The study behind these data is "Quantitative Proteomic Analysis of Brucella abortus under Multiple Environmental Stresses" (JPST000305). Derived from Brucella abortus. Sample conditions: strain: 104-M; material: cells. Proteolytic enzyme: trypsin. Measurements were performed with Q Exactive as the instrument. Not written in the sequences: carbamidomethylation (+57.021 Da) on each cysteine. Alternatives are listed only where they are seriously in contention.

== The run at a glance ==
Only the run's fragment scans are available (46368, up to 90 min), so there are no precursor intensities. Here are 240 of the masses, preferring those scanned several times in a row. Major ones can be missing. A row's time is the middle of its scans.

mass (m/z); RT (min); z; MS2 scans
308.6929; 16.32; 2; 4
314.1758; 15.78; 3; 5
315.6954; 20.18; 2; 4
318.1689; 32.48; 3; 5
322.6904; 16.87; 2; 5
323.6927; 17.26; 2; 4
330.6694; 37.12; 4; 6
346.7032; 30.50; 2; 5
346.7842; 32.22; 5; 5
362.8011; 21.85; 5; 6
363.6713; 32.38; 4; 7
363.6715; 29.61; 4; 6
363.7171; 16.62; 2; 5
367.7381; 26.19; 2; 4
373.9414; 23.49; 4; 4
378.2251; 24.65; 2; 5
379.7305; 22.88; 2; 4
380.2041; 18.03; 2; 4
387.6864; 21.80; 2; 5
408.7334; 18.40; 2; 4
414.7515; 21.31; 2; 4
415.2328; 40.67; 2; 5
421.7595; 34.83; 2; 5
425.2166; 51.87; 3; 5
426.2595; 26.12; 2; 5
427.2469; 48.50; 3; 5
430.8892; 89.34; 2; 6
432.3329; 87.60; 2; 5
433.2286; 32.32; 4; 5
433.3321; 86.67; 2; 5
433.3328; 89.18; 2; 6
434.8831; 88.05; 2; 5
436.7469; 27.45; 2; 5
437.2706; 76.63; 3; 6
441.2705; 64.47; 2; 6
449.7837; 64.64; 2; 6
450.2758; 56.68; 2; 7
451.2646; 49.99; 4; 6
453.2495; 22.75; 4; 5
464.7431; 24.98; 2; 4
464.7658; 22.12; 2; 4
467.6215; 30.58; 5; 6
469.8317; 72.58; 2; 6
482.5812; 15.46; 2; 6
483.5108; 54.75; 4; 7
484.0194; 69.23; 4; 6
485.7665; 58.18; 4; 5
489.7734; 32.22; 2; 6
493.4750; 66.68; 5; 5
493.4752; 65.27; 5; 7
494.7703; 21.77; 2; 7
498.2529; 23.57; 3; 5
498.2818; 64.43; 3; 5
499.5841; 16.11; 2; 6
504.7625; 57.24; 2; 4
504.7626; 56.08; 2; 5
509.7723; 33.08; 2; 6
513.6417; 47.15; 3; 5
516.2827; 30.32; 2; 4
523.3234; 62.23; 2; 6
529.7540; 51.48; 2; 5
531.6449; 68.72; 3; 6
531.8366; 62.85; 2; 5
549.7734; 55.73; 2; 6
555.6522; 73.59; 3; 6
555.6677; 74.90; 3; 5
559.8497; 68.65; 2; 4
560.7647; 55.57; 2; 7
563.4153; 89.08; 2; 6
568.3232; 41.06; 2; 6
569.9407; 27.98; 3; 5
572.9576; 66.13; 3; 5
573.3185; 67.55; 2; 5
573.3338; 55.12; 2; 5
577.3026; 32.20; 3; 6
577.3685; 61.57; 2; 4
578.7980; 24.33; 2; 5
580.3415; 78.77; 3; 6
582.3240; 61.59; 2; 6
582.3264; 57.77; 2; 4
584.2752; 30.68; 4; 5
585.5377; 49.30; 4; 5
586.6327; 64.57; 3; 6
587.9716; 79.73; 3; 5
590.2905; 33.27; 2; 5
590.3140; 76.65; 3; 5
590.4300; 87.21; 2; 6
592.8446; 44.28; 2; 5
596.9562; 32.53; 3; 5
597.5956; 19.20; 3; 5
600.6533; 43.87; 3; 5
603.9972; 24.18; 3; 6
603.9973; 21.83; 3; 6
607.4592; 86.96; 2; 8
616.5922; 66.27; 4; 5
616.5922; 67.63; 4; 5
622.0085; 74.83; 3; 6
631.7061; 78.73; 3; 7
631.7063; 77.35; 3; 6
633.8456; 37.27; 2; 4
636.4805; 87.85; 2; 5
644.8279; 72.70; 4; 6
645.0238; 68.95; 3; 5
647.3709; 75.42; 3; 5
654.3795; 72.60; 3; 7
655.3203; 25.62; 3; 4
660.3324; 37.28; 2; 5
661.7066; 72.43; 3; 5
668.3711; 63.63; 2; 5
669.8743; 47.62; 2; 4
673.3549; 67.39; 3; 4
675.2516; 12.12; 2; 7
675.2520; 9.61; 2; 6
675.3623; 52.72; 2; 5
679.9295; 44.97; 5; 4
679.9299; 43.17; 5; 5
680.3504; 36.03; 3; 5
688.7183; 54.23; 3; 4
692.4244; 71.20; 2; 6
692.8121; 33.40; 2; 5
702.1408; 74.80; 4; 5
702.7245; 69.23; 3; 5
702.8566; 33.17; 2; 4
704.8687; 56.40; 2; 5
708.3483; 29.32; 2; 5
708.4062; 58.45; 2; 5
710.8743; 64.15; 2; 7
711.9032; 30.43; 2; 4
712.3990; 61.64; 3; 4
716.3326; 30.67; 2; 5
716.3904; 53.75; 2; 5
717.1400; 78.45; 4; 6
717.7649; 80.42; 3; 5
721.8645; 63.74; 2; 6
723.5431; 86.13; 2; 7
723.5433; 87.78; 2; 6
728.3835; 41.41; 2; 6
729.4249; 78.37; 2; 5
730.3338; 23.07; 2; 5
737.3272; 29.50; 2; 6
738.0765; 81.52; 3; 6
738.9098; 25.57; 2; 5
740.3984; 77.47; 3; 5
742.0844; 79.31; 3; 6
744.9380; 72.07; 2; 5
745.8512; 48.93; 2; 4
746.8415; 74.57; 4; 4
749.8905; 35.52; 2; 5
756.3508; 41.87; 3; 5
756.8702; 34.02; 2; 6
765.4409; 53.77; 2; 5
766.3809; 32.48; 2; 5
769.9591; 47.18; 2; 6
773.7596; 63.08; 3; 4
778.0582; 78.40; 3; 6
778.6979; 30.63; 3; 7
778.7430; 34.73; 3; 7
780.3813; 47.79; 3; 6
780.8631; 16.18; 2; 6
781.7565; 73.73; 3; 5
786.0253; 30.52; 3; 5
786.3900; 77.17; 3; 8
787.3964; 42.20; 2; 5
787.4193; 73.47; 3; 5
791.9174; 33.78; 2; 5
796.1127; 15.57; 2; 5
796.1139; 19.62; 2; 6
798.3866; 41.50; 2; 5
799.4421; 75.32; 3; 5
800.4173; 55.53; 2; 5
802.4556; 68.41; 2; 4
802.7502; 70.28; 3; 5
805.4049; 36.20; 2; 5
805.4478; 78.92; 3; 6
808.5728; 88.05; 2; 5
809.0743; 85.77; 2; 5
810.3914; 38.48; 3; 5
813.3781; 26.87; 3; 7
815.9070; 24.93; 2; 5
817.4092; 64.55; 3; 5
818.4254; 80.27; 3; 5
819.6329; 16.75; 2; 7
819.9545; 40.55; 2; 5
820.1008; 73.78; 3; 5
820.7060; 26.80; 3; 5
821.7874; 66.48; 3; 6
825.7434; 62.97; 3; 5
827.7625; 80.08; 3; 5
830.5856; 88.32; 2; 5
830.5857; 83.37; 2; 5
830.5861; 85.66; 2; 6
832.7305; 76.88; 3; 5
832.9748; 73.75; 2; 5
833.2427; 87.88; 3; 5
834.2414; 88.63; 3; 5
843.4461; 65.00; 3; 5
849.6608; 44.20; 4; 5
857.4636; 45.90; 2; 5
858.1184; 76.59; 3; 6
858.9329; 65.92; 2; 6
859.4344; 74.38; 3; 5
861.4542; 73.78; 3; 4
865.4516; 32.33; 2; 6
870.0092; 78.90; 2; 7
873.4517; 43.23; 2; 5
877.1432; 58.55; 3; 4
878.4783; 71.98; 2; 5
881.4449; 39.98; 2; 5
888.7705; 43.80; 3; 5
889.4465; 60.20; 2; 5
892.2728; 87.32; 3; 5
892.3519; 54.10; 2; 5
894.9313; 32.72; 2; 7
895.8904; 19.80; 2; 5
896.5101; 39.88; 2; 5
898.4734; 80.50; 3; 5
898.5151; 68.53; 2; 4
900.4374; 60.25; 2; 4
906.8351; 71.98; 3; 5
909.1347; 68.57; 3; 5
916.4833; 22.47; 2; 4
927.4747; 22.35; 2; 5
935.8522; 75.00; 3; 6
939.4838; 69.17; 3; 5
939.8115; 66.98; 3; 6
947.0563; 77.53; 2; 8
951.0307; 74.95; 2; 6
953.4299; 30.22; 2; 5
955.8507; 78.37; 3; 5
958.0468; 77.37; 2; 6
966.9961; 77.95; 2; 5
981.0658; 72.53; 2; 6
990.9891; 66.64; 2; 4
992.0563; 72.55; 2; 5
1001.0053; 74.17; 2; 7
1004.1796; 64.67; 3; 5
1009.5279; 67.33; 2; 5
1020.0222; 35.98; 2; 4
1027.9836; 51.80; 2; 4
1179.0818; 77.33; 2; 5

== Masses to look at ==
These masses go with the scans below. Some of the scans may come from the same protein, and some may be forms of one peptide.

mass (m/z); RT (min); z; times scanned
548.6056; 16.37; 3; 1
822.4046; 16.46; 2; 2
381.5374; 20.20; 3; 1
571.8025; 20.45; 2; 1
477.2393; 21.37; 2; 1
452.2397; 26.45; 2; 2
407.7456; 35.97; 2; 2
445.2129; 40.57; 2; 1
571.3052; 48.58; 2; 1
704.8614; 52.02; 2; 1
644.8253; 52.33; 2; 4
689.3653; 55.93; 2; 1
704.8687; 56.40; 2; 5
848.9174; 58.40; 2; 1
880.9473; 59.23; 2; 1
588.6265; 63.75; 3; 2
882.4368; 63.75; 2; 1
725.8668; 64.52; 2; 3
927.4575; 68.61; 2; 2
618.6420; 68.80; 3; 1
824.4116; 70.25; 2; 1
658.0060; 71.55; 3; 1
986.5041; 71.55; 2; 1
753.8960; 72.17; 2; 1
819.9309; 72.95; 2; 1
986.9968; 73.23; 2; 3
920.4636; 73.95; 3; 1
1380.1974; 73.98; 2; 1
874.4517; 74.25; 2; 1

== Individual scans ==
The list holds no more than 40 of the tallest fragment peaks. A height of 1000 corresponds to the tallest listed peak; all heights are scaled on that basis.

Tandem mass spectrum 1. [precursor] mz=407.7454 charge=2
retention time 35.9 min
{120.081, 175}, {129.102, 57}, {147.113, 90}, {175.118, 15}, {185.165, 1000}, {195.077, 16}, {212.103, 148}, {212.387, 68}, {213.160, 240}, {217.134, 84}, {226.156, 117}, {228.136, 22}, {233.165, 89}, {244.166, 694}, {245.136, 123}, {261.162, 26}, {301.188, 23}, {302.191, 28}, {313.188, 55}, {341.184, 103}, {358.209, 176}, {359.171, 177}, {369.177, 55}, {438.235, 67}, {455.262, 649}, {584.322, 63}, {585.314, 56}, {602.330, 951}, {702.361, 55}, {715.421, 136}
Call: VIFPNPK
How sure: high
Also possible: n/a
Protein: Hypothetical sulfate ABC transporter, sulfate-binding protein (BruAb1_1330, Q57CH1)
Peak annotations: a2+ (185.165); y5+ (602.330); y2+ (244.166); y4+ (455.262); b2+ (213.160); internal-FPN (359.171); y3+ (358.209); imm F (120.081); internal-PN (212.103); y6+ (715.421); y2-H2O+ (226.156); y3-NH3+ (341.184); y1+ (147.113); internal-IF-CO (233.165); y4-NH3+ (438.235); y1-H2O+ (129.102); internal-IF (261.162); y4++ (228.136)

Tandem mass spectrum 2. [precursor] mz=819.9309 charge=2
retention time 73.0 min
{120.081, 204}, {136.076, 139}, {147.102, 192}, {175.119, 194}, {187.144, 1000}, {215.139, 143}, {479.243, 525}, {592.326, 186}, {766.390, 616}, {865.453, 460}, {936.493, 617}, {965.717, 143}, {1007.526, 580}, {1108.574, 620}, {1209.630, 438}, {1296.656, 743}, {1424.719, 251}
Call: TLQSTTAAVFEIMAR
How sure: high
Also possible: n/a
Protein: pyridoxal kinase (BruAb1_1809, Q57B60)
Peak annotations: a2+ (187.144); y12+ (1296.656); y10+ (1108.574); y8+ (936.493); y6+ (766.390); y9+ (1007.526); y7+ (865.453); y11+ (1209.630); y13+ (1424.719); imm F (120.081); y1+ (175.119); b2+ (215.139)

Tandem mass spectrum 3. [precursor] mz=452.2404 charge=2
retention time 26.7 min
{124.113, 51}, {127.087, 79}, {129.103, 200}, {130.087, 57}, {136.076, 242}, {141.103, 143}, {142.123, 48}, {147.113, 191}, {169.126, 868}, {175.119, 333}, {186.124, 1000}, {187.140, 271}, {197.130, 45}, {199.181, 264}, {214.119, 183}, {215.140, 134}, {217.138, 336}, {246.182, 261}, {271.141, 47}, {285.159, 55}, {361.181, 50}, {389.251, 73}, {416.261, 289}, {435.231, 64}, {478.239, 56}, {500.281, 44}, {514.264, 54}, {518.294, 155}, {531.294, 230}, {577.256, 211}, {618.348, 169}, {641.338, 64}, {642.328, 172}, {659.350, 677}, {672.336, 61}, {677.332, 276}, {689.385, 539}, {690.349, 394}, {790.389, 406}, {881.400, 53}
Call: LMQDLQR
How sure: fairly high
Also possible: n/a
Protein: pyridoxal kinase (BruAb1_1809, Q57B60)
Peak annotations: y5+ (659.350); y6+ (790.389); a2+ (217.138); y1+ (175.119); y3+ (416.261); y4+ (531.294); y5-NH3+ (642.328); y5-H2O+ (641.338); y4-NH3+ (514.264)

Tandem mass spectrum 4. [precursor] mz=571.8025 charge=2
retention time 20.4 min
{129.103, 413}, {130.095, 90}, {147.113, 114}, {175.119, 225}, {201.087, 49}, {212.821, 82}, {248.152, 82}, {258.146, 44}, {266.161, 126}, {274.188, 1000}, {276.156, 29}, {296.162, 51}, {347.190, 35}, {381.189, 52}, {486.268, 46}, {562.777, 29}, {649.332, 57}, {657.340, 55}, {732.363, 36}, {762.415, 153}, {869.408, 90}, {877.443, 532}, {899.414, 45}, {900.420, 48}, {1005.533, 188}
Call: HKDIYPDVR
How sure: high
Also possible: n/a
Protein: Hypothetical sulfate ABC transporter, sulfate-binding protein (BruAb1_1330, Q57CH1)
Peak annotations: y2+ (274.188); y7+ (877.443); y1+ (175.119); y8+ (1005.533); y6+ (762.415); b2+ (266.161); b2-H2O+ (248.152); y5+ (649.332); b5+ (657.340); b3+ (381.189); y4+ (486.268)

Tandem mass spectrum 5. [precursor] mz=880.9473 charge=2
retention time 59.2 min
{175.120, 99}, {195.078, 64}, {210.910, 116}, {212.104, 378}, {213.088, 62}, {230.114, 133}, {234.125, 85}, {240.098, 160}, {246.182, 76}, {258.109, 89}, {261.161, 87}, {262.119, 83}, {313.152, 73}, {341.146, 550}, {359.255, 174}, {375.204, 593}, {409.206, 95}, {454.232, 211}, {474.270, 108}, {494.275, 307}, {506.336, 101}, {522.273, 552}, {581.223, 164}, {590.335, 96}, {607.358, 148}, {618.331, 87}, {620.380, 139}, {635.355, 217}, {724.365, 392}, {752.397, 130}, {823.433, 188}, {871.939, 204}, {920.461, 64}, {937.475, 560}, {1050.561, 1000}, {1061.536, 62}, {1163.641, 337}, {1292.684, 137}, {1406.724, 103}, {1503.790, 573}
Call: QEPNEILNVSYDIAR
How sure: high
Also possible: n/a
Protein: Hypothetical sulfate ABC transporter, sulfate-binding protein (BruAb1_1330, Q57CH1)
Peak annotations: y9+ (1050.561); y13+ (1503.790); y8+ (937.475); internal-EPN (341.146); y6+ (724.365); internal-PN (212.104); y10+ (1163.641); internal-PNEI (454.232); precursor-H2O++ (871.939); y7+ (823.433); b5-NH3+ (581.223); b2-H2O+ (240.098); y11+ (1292.684); a2+ (230.114); y13++ (752.397); y4+ (474.270); y12+ (1406.724); y1+ (175.120); b2+ (258.109); b8-H2O+ (920.461)

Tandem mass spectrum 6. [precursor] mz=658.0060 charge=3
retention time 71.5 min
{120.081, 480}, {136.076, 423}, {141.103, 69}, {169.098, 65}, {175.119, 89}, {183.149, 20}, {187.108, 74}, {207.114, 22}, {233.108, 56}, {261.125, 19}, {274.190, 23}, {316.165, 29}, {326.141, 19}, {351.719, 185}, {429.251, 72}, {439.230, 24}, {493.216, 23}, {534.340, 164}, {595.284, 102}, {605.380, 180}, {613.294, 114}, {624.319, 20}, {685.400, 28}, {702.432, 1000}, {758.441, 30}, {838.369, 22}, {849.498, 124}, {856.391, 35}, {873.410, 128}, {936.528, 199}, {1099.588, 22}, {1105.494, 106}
Call: LPNNSSPYYSFPAFLVR
How sure: high
Also possible: n/a
Protein: Hypothetical sulfate ABC transporter, sulfate-binding protein (BruAb1_1330, Q57CH1)
Peak annotations: y6+ (702.432); imm F (120.081); imm Y (136.076); y8+ (936.528); y6++ (351.719); y5+ (605.380); y4+ (534.340); b8+ (873.410); y7+ (849.498); b6+ (613.294); b10-H2O+ (1105.494); b6-H2O+ (595.284); y1+ (175.119); internal-PAFL (429.251); internal-PA-CO (141.103); internal-PA (169.098); b8-NH3+ (856.391); internal-FPA (316.165); y6-NH3+ (685.400); b4+ (439.230); y2+ (274.190); y9+ (1099.588); a2+ (183.149); internal-PY (261.125)

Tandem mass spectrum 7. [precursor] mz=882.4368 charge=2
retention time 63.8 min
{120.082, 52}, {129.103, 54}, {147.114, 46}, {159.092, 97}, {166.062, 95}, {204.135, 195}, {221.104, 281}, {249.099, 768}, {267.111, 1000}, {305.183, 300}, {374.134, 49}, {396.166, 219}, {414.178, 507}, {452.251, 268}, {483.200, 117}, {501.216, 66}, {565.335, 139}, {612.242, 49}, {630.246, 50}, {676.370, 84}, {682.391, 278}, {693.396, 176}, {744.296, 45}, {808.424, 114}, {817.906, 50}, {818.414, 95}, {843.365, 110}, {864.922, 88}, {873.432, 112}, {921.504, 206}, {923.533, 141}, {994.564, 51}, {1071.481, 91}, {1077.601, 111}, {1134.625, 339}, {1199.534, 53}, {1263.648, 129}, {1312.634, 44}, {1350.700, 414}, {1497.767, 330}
Call: EHFSEGGVLDQLFTGK
How sure: high
Also possible: n/a
Protein: Hypothetical sulfate ABC transporter, sulfate-binding protein (BruAb1_1330, Q57CH1)
Peak annotations: b2+ (267.111); b2-H2O+ (249.099); b3+ (414.178); y13+ (1350.700); y11+ (1134.625); y14+ (1497.767); y3+ (305.183); y4+ (452.251); b3-H2O+ (396.166); y8+ (921.504); y2+ (204.135); y6+ (693.396); y5+ (565.335); y12+ (1263.648); b4-H2O+ (483.200); y7+ (808.424); precursor-H2O++ (873.432); y10+ (1077.601); b8+ (843.365); y15++ M+1 (818.414); b10+ (1071.481); y6-NH3+ (676.370); b4+ (501.216); y1-H2O+ (129.103); b11+ (1199.534); imm F (120.082); b5+ (630.246); y15++ (817.906); b5-H2O+ (612.242); y1+ (147.114); b7+ (744.296); b12+ (1312.634)

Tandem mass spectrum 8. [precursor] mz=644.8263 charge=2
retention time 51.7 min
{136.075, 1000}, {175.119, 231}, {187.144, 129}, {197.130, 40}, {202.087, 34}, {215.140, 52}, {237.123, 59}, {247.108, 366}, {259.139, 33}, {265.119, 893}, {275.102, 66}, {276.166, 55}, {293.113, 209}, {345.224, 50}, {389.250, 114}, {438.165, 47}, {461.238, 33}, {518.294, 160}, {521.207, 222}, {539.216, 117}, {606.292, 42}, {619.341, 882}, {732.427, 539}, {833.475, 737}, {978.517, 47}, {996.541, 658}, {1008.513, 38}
Call: EYYTITELTR
How sure: high
Also possible: n/a
Protein: Transcriptional regulator, hypothetical (BruAb1_1185, Q57CW1)
Peak annotations: imm Y (136.075); a2+ (265.119); y5+ (619.341); y7+ (833.475); y8+ (996.541); y6+ (732.427); y1+ (175.119); b2+ (293.113); y4+ (518.294); internal-TI-CO (187.144); b4-H2O+ (539.216); y3+ (389.250); b2-H2O+ (275.102); y2+ (276.166); internal-TI (215.140); b3-H2O+ (438.165); y8-H2O+ (978.517); internal-TI-H2O (197.130); y2-NH3+ (259.139)

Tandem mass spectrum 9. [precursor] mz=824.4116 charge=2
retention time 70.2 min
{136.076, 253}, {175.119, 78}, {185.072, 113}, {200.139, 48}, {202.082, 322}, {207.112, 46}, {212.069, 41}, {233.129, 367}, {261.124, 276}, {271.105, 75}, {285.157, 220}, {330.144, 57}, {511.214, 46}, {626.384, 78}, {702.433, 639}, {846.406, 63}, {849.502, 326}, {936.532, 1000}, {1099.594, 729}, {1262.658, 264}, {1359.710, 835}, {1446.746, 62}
Compared with scan 6, this peptide measures about 324.19 Da lighter. Recurring here: that scan's y1+, y6+, y7+, y8+ and y9+.
Call: NSSPYYSFPAFLVR
How sure: high
Also possible: n/a
Protein: Hypothetical sulfate ABC transporter, sulfate-binding protein (BruAb1_1330, Q57CH1)
Peak annotations: y8+ (936.532); y11+ (1359.710); y9+ (1099.594); y6+ (702.433); internal-PY-CO (233.129); y7+ (849.502); b2+ (202.082); internal-PY (261.124); y10+ (1262.658); imm Y (136.076); y1+ (175.119); b3-H2O+ (271.105); y12+ (1446.746)

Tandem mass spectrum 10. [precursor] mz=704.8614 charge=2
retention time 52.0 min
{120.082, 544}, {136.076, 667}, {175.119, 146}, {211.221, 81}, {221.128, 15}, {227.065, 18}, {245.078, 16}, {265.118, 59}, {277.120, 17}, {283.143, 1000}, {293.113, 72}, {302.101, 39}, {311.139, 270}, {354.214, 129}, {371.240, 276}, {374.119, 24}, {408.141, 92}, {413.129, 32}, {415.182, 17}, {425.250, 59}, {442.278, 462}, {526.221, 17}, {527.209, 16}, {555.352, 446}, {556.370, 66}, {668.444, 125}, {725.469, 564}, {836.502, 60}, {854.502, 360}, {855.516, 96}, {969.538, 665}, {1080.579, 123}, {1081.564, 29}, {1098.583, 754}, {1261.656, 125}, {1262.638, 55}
Call: FYEDEGLIAPVR
How sure: high
Also possible: n/a
Protein: Transcriptional regulator, hypothetical (BruAb1_1185, Q57CW1)
Peak annotations: a2+ (283.143); y10+ (1098.583); imm Y (136.076); y9+ (969.538); y7+ (725.469); imm F (120.082); y4+ (442.278); y8+ (854.502); y3+ (371.240); b2+ (311.139); y1+ (175.119); y3-NH3+ (354.214); y6+ (668.444); y11+ (1261.656); y10-H2O+ (1080.579); internal-YED (408.141); internal-YE (293.113); y8-H2O+ (836.502); internal-YE-CO (265.118); y4-NH3+ (425.250); internal-DEG (302.101); y10-NH3+ (1081.564); internal-EDE (374.119); internal-ED-H2O (227.065); internal-DEGL (415.182); internal-ED (245.078)

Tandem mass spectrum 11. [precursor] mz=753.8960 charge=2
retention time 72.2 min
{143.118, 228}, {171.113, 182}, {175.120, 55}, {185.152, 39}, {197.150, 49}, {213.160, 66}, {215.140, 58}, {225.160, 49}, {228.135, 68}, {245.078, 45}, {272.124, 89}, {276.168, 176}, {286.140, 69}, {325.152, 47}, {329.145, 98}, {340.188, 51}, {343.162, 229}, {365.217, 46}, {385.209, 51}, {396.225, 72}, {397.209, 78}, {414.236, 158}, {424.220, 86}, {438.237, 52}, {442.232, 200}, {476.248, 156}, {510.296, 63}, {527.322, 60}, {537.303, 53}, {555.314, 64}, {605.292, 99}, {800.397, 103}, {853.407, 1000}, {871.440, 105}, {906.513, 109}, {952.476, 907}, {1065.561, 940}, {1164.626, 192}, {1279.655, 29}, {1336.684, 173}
Call: GLGDVLVTFEAETR
How sure: high
Also possible: n/a
Protein: Hypothetical sulfate ABC transporter, sulfate-binding protein (BruAb1_1330, Q57CH1)
Peak annotations: y7+ (853.407); y9+ (1065.561); y8+ (952.476); b4+ (343.162); a2+ (143.118); b5+ (442.232); y10+ (1164.626); b2+ (171.113); y2+ (276.168); y12+ (1336.684); a5+ (414.236); y4+ (476.248); y5+ (605.292); internal-GDV (272.124); b5-H2O+ (424.220); internal-LGD (286.140); b3+ (228.135); internal-VL (213.160); b6+ (555.314); a6+ (527.322); y1+ (175.120); b6-H2O+ (537.303); internal-LGDV (385.209); b4-H2O+ (325.152); y11+ (1279.655)

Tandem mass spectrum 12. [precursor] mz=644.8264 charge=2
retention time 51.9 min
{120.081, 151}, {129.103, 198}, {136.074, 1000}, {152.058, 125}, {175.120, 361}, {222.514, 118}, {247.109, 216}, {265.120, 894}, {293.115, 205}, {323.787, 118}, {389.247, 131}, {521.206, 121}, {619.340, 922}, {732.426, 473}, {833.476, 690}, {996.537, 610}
The same precursor as scan 8 and at about the same time. Recurring here: scan 8's b2+, y1+, y3+, y5+, y6+, y7+ and y8+.
Call: EYYTITELTR
How sure: high
Also possible: n/a
Protein: Transcriptional regulator, hypothetical (BruAb1_1185, Q57CW1)
Peak annotations: imm Y (136.074); y5+ (619.340); a2+ (265.120); y7+ (833.476); y8+ (996.537); y6+ (732.426); y1+ (175.120); b2+ (293.115); y3+ (389.247)

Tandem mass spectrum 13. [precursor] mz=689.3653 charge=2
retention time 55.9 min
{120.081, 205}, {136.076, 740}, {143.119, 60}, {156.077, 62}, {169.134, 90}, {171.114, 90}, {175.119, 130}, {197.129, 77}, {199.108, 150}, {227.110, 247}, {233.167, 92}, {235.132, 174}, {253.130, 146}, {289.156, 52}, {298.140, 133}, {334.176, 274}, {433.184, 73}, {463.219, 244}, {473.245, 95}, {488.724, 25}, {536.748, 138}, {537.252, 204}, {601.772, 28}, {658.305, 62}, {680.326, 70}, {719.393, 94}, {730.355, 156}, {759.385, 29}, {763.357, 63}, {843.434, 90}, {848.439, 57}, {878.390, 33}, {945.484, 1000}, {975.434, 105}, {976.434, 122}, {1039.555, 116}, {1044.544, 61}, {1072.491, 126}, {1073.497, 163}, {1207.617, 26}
Call: GLYVPEATAMGIR
How sure: high
Also possible: n/a
Protein: pyridoxal kinase (BruAb1_1809, Q57B60)
Peak annotations: y9+ (945.484); imm Y (136.076); b3+ (334.176); internal-PEA (298.140); y1+ (175.119); y9++ (473.245); y7+ (719.393); b2+ (171.114); internal-VP-CO (169.134); internal-VP (197.129); y10+ (1044.544); a2+ (143.119); y8+ (848.439); y11+ (1207.617)
Probable co-eluting peptide: DQAVTSYLLPPDTEAESAR, 3+, precursor 688.34. Ions: y7+ (763.357); y8+ (878.390); y9+ (975.434); y10+ (1072.491)

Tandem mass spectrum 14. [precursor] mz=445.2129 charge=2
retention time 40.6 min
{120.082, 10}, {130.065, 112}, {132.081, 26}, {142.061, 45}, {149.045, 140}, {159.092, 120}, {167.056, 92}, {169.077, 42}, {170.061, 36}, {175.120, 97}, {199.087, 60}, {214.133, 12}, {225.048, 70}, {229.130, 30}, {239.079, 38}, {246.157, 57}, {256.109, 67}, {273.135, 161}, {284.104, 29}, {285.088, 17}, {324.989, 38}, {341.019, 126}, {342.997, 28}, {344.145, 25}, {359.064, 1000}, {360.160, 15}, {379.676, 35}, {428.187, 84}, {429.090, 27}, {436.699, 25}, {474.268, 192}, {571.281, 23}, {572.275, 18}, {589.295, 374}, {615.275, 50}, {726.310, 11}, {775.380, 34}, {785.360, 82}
Call: NWDDLAR
How sure: high
Also possible: n/a
Protein: Hypothetical sulfate ABC transporter, sulfate-binding protein (BruAb1_1330, Q57CH1)
Peak annotations: y5+ (589.295); y4+ (474.268); a2+ (273.135); imm W (159.092); y1+ (175.120); y2+ (246.157); y6-NH3++ (379.676); y6+ (775.380); y2-NH3+ (229.130); b2-NH3+ (284.104); internal-DDL (344.145); precursor-NH3++ (436.699); y5-H2O+ (571.281); y5-NH3+ (572.275)

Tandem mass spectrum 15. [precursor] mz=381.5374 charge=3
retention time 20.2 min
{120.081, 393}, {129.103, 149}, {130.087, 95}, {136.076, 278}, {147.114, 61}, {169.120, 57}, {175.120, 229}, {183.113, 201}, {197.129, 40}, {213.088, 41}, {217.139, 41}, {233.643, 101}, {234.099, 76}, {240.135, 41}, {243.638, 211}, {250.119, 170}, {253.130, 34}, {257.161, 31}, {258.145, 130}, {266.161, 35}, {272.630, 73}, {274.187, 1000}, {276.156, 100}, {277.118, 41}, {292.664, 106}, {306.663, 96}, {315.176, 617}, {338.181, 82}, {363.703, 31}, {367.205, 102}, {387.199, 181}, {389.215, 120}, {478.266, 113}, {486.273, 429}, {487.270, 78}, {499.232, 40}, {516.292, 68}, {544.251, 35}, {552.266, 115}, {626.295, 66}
The same neutral mass as scan 4, at another charge and at about the same time. Recurring here: scan 4's b2+, y1+, y2+ and y4+.
Call: HKDIYPDVR
How sure: high
Also possible: n/a
Protein: Hypothetical sulfate ABC transporter, sulfate-binding protein (BruAb1_1330, Q57CH1)
Peak annotations: y2+ (274.187); y4+ (486.273); imm Y (136.076); y1+ (175.120); y4++ (243.638); y3+ (389.215); b2+ (266.161); y2-NH3+ (257.161)

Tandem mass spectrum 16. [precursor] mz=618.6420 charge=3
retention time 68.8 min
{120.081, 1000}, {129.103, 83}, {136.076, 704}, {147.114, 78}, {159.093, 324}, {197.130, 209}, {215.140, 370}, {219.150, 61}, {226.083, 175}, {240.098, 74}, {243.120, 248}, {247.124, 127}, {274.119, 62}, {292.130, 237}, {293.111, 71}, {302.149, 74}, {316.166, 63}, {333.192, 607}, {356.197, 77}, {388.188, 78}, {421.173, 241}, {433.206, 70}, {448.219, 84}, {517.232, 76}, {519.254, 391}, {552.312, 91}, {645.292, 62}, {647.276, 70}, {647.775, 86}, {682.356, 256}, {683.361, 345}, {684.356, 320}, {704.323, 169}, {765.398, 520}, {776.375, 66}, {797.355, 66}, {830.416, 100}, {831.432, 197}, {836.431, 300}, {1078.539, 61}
Call: ELYEQINQAFVADWK
How sure: high
Also possible: n/a
Protein: Hypothetical sulfate ABC transporter, sulfate-binding protein (BruAb1_1330, Q57CH1)
Peak annotations: imm F (120.081); imm Y (136.076); y2+ (333.192); y6+ (765.398); y4+ (519.254); a2+ (215.140); imm W (159.093); y7+ (836.431); internal-YEQ (421.173); y3+ (448.219); y1-H2O+ (129.103); y1+ (147.114); b3-H2O+ (388.188); b4-H2O+ (517.232); internal-YE (293.111); internal-FVAD (433.206); b6+ (776.375); y2-NH3+ (316.166); b5-H2O+ (645.292); y9+ (1078.539)

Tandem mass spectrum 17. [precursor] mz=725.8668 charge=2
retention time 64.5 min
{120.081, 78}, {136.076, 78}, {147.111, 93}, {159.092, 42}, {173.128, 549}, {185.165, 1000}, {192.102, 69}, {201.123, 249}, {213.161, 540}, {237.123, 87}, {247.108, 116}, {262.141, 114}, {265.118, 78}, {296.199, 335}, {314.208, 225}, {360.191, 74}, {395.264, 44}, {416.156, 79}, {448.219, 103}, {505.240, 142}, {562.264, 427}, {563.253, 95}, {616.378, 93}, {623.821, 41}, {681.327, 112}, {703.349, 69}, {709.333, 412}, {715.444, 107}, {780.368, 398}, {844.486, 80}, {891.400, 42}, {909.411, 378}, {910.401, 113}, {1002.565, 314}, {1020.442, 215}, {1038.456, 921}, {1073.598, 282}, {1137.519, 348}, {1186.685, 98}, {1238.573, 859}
Call: LVTVEEAFGGWDK
How sure: high
Also possible: n/a
Protein: Hypothetical sulfate ABC transporter, sulfate-binding protein (BruAb1_1330, Q57CH1)
Peak annotations: a2+ (185.165); y9+ (1038.456); y11+ (1238.573); internal-VT-CO (173.128); b2+ (213.161); y5+ (562.264); y6+ (709.333); y7+ (780.368); y8+ (909.411); y10+ (1137.519); b3-H2O+ (296.199); internal-VT (201.123); b3+ (314.208); y9-H2O+ (1020.442); y4+ (505.240); y2+ (262.141); y3+ (448.219); y1+ (147.111); internal-GGWD (416.156); imm F (120.081); b4-H2O+ (395.264); imm W (159.092); y8-H2O+ (891.400)

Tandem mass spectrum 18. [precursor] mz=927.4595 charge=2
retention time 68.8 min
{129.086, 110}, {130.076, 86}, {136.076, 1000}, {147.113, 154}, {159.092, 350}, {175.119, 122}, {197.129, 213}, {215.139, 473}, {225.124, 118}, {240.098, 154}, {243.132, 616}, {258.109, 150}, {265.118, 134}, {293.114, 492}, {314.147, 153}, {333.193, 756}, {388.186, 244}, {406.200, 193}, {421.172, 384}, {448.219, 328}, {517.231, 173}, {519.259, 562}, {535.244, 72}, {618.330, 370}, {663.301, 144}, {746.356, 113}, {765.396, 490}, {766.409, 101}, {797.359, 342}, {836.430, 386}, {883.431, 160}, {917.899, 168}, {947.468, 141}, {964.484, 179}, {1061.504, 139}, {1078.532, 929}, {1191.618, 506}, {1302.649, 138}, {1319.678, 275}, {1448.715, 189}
Same neutral mass as scan 16, at another charge and at about the same time. Recurring here: scan 16's y1+, y2+, y3+, y4+, y6+, y7+ and y9+.
Call: ELYEQINQAFVADWK
How sure: high
Also possible: n/a
Protein: Hypothetical sulfate ABC transporter, sulfate-binding protein (BruAb1_1330, Q57CH1)
Peak annotations: imm Y (136.076); y9+ (1078.532); y2+ (333.193); b2+ (243.132); y4+ (519.259); y10+ (1191.618); internal-YE (293.114); y6+ (765.396); a2+ (215.139); y7+ (836.430); internal-YEQ (421.172); y5+ (618.330); imm W (159.092); y3+ (448.219); y11+ (1319.678); b3-H2O+ (388.186); b3+ (406.200); y12+ (1448.715); y8+ (964.484); b4-H2O+ (517.231); internal-EQ-H2O (240.098); y1+ (147.113); internal-NQA (314.147); internal-EQ (258.109); b5+ (663.301); y8-NH3+ (947.468); y9-NH3+ (1061.504); y11-NH3+ (1302.649); internal-YE-CO (265.118); b2-H2O+ (225.124); b4+ (535.244)

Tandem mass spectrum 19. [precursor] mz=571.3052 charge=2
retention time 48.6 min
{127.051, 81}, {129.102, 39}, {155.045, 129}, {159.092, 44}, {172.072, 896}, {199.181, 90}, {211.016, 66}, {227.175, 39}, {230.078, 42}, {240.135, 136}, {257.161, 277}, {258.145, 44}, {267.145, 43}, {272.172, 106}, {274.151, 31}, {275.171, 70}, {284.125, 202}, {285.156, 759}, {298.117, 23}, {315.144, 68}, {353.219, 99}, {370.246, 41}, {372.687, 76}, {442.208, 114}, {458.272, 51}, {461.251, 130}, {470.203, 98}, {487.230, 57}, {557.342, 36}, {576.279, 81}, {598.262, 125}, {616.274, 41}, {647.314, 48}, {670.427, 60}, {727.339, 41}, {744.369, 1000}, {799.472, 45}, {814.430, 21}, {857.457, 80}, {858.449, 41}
Call: GNLIPADWQK
How sure: high
Also possible: n/a
Protein: Hypothetical sulfate ABC transporter, sulfate-binding protein (BruAb1_1330, Q57CH1)
Peak annotations: y6+ (744.369); b2+ (172.072); b3+ (285.156); a3+ (257.161); internal-PAD (284.125); y3+ (461.251); b2-NH3+ (155.045); internal-PADWQ (598.262); internal-PADW (470.203); internal-LI-CO (199.181); y4+ (576.279); y7+ (857.457); y6++ (372.687); y2+ (275.171); internal-WQ (315.144); y5+ (647.314); y2-NH3+ (258.145); imm W (159.092); b3-H2O+ (267.145); y6-NH3+ (727.339); y1-H2O+ (129.102); internal-LI (227.175)

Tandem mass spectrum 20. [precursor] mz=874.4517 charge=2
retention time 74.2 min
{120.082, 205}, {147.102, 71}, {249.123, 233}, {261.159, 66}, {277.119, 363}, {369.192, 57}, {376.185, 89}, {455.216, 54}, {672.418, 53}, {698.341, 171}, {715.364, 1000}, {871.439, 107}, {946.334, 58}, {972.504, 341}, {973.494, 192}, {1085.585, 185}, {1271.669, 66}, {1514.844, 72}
Call: FELSWLTGVPLEDNK
How sure: high
Also possible: n/a
Protein: pyridoxal kinase (BruAb1_1809, Q57B60)
Peak annotations: y6+ (715.364); b2+ (277.119); y9+ (972.504); a2+ (249.123); imm F (120.082); y10+ (1085.585); y6-NH3+ (698.341); y3+ (376.185); y11+ (1271.669); y2+ (261.159); internal-PLED (455.216)

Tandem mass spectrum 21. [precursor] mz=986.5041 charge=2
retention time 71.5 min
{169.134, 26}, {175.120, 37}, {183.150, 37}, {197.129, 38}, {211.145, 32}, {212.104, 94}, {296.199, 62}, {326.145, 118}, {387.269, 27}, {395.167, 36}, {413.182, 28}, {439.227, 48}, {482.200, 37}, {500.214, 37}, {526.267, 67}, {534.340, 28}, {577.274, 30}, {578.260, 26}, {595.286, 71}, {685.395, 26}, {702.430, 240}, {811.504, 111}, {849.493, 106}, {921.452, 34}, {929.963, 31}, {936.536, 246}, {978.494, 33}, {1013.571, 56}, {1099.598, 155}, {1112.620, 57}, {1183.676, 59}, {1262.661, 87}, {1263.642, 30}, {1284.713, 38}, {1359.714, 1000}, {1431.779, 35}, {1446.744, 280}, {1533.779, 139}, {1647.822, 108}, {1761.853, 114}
Same neutral mass as scan 6, in a different charge state and at about the same time. Recurring here: scan 6's b4+, y1+, y4+, y6+, y7+, y8+ and y9+.
Call: LPNNSSPYYSFPAFLVR
How sure: high
Also possible: n/a
Protein: Hypothetical sulfate ABC transporter, sulfate-binding protein (BruAb1_1330, Q57CH1)
Peak annotations: y11+ (1359.714); y12+ (1446.744); y8+ (936.536); y6+ (702.430); y9+ (1099.598); y13+ (1533.779); internal-PNN (326.145); y15+ (1761.853); y14+ (1647.822); y7+ (849.493); internal-PN (212.104); y10+ (1262.661); b6-H2O+ (595.286); b5+ (526.267); b4+ (439.227); a2+ (183.150); internal-PNNSS (500.214); y1+ (175.120); y16-NH3++ (921.452); b2+ (211.145); y16++ (929.963); internal-PNNS (413.182); y4+ (534.340); y3+ (387.269)

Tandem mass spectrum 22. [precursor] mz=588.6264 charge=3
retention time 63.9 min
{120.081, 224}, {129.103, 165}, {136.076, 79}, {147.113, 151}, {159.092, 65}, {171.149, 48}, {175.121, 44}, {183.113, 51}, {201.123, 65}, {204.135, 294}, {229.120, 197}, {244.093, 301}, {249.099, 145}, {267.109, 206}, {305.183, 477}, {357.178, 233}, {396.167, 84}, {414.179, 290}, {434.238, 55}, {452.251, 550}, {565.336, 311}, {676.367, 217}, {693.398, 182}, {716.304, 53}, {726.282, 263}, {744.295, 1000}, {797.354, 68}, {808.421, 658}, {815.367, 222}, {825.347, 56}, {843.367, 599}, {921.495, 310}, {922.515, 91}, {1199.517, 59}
The same neutral mass as scan 7, in a different charge state and at about the same time. Shared peaks include scan 7's b8+, y1+, y2+, y3+, y4+, y5+, y6+ and y7+.
Call: EHFSEGGVLDQLFTGK
How sure: high
Also possible: n/a
Protein: Hypothetical sulfate ABC transporter, sulfate-binding protein (BruAb1_1330, Q57CH1)
Peak annotations: b7+ (744.295); y7+ (808.421); b8+ (843.367); y4+ (452.251); y3+ (305.183); y5+ (565.336); internal-DQ (244.093); y2+ (204.135); b3+ (414.179); b7-H2O+ (726.282); internal-LDQ (357.178); imm F (120.081); a8+ (815.367); y6-NH3+ (676.367); b2+ (267.109); internal-LD (229.120); y6+ (693.398); y1-H2O+ (129.103); y1+ (147.113); b2-H2O+ (249.099); b3-H2O+ (396.167); internal-LD-CO (201.123); b8-H2O+ (825.347); y4-H2O+ (434.238); a7+ (716.304)

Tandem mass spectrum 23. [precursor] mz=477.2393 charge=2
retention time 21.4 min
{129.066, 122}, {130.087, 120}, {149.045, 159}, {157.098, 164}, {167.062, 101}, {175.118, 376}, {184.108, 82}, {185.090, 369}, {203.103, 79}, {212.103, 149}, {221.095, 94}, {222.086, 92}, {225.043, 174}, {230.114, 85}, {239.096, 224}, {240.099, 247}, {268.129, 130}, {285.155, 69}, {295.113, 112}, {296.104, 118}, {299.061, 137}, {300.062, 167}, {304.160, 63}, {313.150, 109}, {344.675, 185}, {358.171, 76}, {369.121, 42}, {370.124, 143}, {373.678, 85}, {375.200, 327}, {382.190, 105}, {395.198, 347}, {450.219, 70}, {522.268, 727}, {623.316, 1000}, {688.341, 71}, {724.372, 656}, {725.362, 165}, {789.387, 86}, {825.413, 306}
Call: GATTTFAER
How sure: high
Also possible: n/a
Protein: Hypothetical sulfate ABC transporter, sulfate-binding protein (BruAb1_1330, Q57CH1)
Peak annotations: y5+ (623.316); y4+ (522.268); y6+ (724.372); y1+ (175.118); y3+ (375.200); y7+ (825.413); b3-H2O+ (212.103); b2+ (129.066); b4-H2O+ (313.150); b3+ (230.114); internal-TT (203.103); y3-NH3+ (358.171); y2+ (304.160)

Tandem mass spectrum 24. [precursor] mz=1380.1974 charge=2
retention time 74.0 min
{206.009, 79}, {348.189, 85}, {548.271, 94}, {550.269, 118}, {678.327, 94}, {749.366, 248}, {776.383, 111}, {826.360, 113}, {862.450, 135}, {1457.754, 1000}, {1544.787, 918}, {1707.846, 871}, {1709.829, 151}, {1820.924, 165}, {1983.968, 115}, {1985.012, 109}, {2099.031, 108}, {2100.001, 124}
Call: IAEAYLDYLYSPAGQEILAQNFNR
How sure: fairly high
Also possible: n/a
Protein: Hypothetical sulfate ABC transporter, sulfate-binding protein (BruAb1_1330, Q57CH1)
Peak annotations: y13+ (1457.754); y14+ (1544.787); y15+ (1707.846); y6+ (749.366); y16+ (1820.924); y7+ (862.450); y4+ (550.269); y17+ (1983.968); b7+ (776.383); y18+ (2099.031); y5+ (678.327); b5+ (548.271); internal-AYL (348.189)

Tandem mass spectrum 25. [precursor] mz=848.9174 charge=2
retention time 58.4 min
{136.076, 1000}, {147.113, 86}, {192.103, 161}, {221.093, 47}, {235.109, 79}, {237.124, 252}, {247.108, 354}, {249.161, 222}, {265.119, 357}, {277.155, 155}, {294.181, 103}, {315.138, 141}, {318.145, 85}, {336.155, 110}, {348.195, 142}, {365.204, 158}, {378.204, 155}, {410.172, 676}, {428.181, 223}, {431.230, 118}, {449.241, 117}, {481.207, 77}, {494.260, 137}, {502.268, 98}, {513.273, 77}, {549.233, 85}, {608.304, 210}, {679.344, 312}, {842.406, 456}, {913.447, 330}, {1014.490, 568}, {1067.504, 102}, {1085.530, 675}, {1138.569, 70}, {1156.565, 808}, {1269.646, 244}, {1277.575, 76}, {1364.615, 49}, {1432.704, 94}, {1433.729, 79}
Call: YTYLAATAYANEAFK
How sure: high
Also possible: n/a
Protein: Hypothetical sulfate ABC transporter, sulfate-binding protein (BruAb1_1330, Q57CH1)
Peak annotations: imm Y (136.076); y11+ (1156.565); b3-H2O+ (410.172); y10+ (1085.530); y9+ (1014.490); y7+ (842.406); b2+ (265.119); b2-H2O+ (247.108); y8+ (913.447); y6+ (679.344); a2+ (237.124); y12+ (1269.646); b3+ (428.181); y5+ (608.304); y2-NH3+ (277.155); internal-TYL (378.204); y3-NH3+ (348.195); y4+ (494.260); internal-TYLA (449.241); internal-TAY (336.155); y2+ (294.181); y10-H2O+ (1067.504); y13+ (1432.704); y1+ (147.113); internal-TAY-H2O (318.145); internal-AY (235.109); y11-H2O+ (1138.569)

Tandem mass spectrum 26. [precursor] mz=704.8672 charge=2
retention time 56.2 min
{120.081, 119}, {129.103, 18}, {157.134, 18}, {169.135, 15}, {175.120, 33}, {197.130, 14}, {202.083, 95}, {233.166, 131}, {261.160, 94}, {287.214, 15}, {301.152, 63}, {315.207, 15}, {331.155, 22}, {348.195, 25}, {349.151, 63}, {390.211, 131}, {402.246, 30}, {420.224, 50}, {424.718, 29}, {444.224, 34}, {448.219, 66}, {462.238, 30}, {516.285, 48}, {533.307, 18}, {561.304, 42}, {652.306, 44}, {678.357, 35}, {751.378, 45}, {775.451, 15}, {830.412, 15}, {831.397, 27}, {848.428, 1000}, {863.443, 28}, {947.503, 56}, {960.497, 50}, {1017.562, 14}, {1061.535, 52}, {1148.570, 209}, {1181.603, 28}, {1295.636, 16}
Call: IFSNVPVFDTGGR
How sure: high
Also possible: n/a
Protein: Hypothetical sulfate ABC transporter, sulfate-binding protein (BruAb1_1330, Q57CH1)
Peak annotations: y8+ (848.428); y11+ (1148.570); a2+ (233.166); y4+ (390.211); imm F (120.081); internal-SN (202.083); b2+ (261.160); internal-FSNV (448.219); internal-FSN (349.151); internal-SNV (301.152); y9+ (947.503); y10+ (1061.535); y7+ (751.378); y6+ (652.306); b5+ (561.304); b4-H2O+ (444.224); y1+ (175.120); b4+ (462.238); y8++ (424.718); y8-NH3+ (831.397); b3+ (348.195); a5+ (533.307); y12+ (1295.636); internal-VP-CO (169.135); y8-H2O+ (830.412); internal-VP (197.130)

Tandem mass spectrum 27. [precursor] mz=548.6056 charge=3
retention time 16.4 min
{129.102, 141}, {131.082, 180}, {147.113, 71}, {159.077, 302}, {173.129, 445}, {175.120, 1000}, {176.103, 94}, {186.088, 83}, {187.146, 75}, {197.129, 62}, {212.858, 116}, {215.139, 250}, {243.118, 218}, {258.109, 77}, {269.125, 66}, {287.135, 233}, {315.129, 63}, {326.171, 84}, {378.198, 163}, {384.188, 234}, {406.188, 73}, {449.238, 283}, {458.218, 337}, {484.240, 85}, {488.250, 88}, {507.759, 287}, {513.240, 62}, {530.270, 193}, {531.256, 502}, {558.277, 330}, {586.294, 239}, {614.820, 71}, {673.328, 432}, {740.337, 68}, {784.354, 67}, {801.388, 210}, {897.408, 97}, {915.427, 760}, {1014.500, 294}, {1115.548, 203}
Call: TGQELTVNQSHAGSSK
How sure: high
Also possible: n/a
Protein: Hypothetical sulfate ABC transporter, sulfate-binding protein (BruAb1_1330, Q57CH1)
Peak annotations: y9+ (915.427); y7+ (673.328); y9++ (458.218); y11++ (558.277); b2+ (159.077); y10+ (1014.500); y5+ (449.238); internal-LT (215.139); y6+ (586.294); b3+ (287.135); y8+ (801.388); y11+ (1115.548); a2+ (131.082); y4+ (378.198); y1-H2O+ (129.102); internal-GQ (186.088); internal-QE (258.109); internal-LT-CO (187.146); y1+ (147.113); y12++ (614.820); y8-NH3+ (784.354); b3-H2O+ (269.125); internal-GQE (315.129); internal-LT-H2O (197.129)

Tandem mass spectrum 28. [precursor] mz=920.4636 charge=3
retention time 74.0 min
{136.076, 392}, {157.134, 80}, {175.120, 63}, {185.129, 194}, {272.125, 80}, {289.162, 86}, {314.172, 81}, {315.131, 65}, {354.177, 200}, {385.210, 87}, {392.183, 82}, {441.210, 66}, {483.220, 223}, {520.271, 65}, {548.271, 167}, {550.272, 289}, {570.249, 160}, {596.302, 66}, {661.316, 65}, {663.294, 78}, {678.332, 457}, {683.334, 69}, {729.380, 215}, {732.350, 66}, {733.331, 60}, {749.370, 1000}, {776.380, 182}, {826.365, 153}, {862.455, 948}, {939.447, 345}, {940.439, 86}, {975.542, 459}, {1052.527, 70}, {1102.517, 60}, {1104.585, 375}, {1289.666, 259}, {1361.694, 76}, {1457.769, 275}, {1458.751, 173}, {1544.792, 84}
Same neutral mass as scan 24, in a different charge state and at about the same time. Shared peaks include scan 24's b5+, b7+, y4+, y5+, y6+, y7+, y13+ and y14+.
Call: IAEAYLDYLYSPAGQEILAQNFNR
How sure: high
Also possible: n/a
Protein: Hypothetical sulfate ABC transporter, sulfate-binding protein (BruAb1_1330, Q57CH1)
Peak annotations: y6+ (749.370); y7+ (862.455); y8+ (975.542); y5+ (678.332); imm Y (136.076); y9+ (1104.585); b8+ (939.447); y4+ (550.272); y13+ (1457.769); y11+ (1289.666); internal-PAGQE (483.220); y13++ (729.380); internal-PAGQ (354.177); b2+ (185.129); b7+ (776.380); b5+ (548.271); b4+ (385.210); y2+ (289.162); y14+ (1544.792); internal-YLD (392.183); b3+ (314.172); internal-AEA (272.125); a2+ (157.134); b9+ (1052.527); internal-PAGQEI (596.302); y6-NH3+ (732.350); internal-GQE (315.131); y5-NH3+ (661.316); y1+ (175.120)

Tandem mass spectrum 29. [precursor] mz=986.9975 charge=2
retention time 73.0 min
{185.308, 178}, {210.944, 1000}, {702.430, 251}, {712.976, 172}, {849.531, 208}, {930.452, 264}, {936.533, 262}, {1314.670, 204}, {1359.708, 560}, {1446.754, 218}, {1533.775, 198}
Compared with scan 21, the neutral mass is about 0.99 Da heavier. Recurring here: scan 21's y6+, y8+, y11+, y12+ and y13+. Shifted by that mass, divided by the ion's charge: scan 21's y16++ to 930.452.
Call: LPN[+0.9840]NSSPYYSFPAFLVR
How sure: low
Also possible: LPNN[+0.9840]SSPYYSFPAFLVR [very low]
Protein: Hypothetical sulfate ABC transporter, sulfate-binding protein (BruAb1_1330, Q57CH1)
Peak annotations under the best match: y11+ (1359.708); y16++ (930.452); y8+ (936.533); y6+ (702.430); y12+ (1446.754); y13+ (1533.775)

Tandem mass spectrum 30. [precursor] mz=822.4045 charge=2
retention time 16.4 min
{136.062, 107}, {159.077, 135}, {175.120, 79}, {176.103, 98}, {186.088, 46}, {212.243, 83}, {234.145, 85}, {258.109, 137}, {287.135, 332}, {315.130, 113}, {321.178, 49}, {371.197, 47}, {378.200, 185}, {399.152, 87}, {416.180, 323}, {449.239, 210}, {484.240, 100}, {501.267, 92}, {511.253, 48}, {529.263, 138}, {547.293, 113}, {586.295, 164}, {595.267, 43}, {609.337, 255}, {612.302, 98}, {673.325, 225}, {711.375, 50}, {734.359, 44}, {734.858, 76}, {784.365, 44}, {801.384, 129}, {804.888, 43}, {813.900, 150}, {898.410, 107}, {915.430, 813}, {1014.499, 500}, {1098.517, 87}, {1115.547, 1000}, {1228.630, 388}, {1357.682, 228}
The same neutral mass as scan 27, in a different charge state and at about the same time. The peaks in common include scan 27's y4+, y5+, y6+, y7+, y8+, y9+, y10+ and y11+.
Call: TGQELTVNQSHAGSSK
How sure: high
Also possible: n/a
Protein: Hypothetical sulfate ABC transporter, sulfate-binding protein (BruAb1_1330, Q57CH1)
Peak annotations: y11+ (1115.547); y9+ (915.430); y10+ (1014.499); y12+ (1228.630); b3+ (287.135); b4+ (416.180); y13+ (1357.682); y7+ (673.325); y5+ (449.239); y4+ (378.200); y6+ (586.295); precursor-NH3++ (813.900); b5+ (529.263); internal-QE (258.109); b2+ (159.077); y8+ (801.384); internal-GQE (315.130); y9-NH3+ (898.410); b6-H2O+ (612.302); a5+ (501.267); b4-NH3+ (399.152); y11-NH3+ (1098.517); y2+ (234.145); y14-NH3++ (734.858); b7-H2O+ (711.375); y3+ (321.178); b5-H2O+ (511.253); internal-GQ (186.088); y14-H2O++ (734.359); y8-NH3+ (784.365)

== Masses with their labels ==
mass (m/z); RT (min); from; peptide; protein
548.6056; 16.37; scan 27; TGQELTVNQSHAGSSK; Hypothetical sulfate ABC transporter, sulfate-binding protein (Q57CH1)
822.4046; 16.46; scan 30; TGQELTVNQSHAGSSK; Hypothetical sulfate ABC transporter, sulfate-binding protein (Q57CH1)
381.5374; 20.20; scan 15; HKDIYPDVR; Hypothetical sulfate ABC transporter, sulfate-binding protein (Q57CH1)
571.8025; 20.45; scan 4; HKDIYPDVR; Hypothetical sulfate ABC transporter, sulfate-binding protein (Q57CH1)
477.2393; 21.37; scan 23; GATTTFAER; Hypothetical sulfate ABC transporter, sulfate-binding protein (Q57CH1)
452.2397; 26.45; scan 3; LMQDLQR; pyridoxal kinase (Q57B60)
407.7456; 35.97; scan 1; VIFPNPK; Hypothetical sulfate ABC transporter, sulfate-binding protein (Q57CH1)
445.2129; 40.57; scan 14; NWDDLAR; Hypothetical sulfate ABC transporter, sulfate-binding protein (Q57CH1)
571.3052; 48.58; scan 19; GNLIPADWQK; Hypothetical sulfate ABC transporter, sulfate-binding protein (Q57CH1)
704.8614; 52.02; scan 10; FYEDEGLIAPVR; Transcriptional regulator, hypothetical (Q57CW1)
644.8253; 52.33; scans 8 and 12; EYYTITELTR; Transcriptional regulator, hypothetical (Q57CW1)
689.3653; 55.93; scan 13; GLYVPEATAMGIR; pyridoxal kinase (Q57B60)
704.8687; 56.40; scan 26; IFSNVPVFDTGGR; Hypothetical sulfate ABC transporter, sulfate-binding protein (Q57CH1)
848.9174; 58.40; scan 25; YTYLAATAYANEAFK; Hypothetical sulfate ABC transporter, sulfate-binding protein (Q57CH1)
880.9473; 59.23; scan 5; QEPNEILNVSYDIAR; Hypothetical sulfate ABC transporter, sulfate-binding protein (Q57CH1)
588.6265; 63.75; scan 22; EHFSEGGVLDQLFTGK; Hypothetical sulfate ABC transporter, sulfate-binding protein (Q57CH1)
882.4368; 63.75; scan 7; EHFSEGGVLDQLFTGK; Hypothetical sulfate ABC transporter, sulfate-binding protein (Q57CH1)
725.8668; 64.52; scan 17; LVTVEEAFGGWDK; Hypothetical sulfate ABC transporter, sulfate-binding protein (Q57CH1)
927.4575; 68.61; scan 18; ELYEQINQAFVADWK; Hypothetical sulfate ABC transporter, sulfate-binding protein (Q57CH1)
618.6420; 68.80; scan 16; ELYEQINQAFVADWK; Hypothetical sulfate ABC transporter, sulfate-binding protein (Q57CH1)
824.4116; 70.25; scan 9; NSSPYYSFPAFLVR; Hypothetical sulfate ABC transporter, sulfate-binding protein (Q57CH1)
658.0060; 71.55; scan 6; LPNNSSPYYSFPAFLVR; Hypothetical sulfate ABC transporter, sulfate-binding protein (Q57CH1)
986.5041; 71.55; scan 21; LPNNSSPYYSFPAFLVR; Hypothetical sulfate ABC transporter, sulfate-binding protein (Q57CH1)
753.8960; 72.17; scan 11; GLGDVLVTFEAETR; Hypothetical sulfate ABC transporter, sulfate-binding protein (Q57CH1)
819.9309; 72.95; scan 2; TLQSTTAAVFEIMAR; pyridoxal kinase (Q57B60)
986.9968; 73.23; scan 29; LPN[+0.9840]NSSPYYSFPAFLVR (uncertain); Hypothetical sulfate ABC transporter, sulfate-binding protein (Q57CH1)
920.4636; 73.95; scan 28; IAEAYLDYLYSPAGQEILAQNFNR; Hypothetical sulfate ABC transporter, sulfate-binding protein (Q57CH1)
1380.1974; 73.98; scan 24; IAEAYLDYLYSPAGQEILAQNFNR; Hypothetical sulfate ABC transporter, sulfate-binding protein (Q57CH1)
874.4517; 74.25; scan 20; FELSWLTGVPLEDNK; pyridoxal kinase (Q57B60)

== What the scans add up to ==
- Scans 1, 4, 5, 6, 7, 9, 11, 14, 15, 16, 17, 18, 19, 21, 22, 23, 24, 25, 26, 27, 28, 29 and 30: 16 peptides of Hypothetical sulfate ABC transporter, sulfate-binding protein (BruAb1_1330, Q57CH1). These scans cover residues 22-51, 54-69, 98-107, 109-125, 134-140, 145-151, 158-172, 185-220, 261-284, 294-315 and 319-334 of its 334 residues.
- Scans 2, 3, 13 and 20: 4 peptides of pyridoxal kinase (BruAb1_1809, Q57B60). These scans cover residues 74-80, 131-143, 158-172 and 245-259 of its 298 residues.
- Scans 8, 10 and 12: 2 peptides of Transcriptional regulator, hypothetical (BruAb1_1185, Q57CW1). These scans cover residues 3-12 and 23-34 of its 128 residues.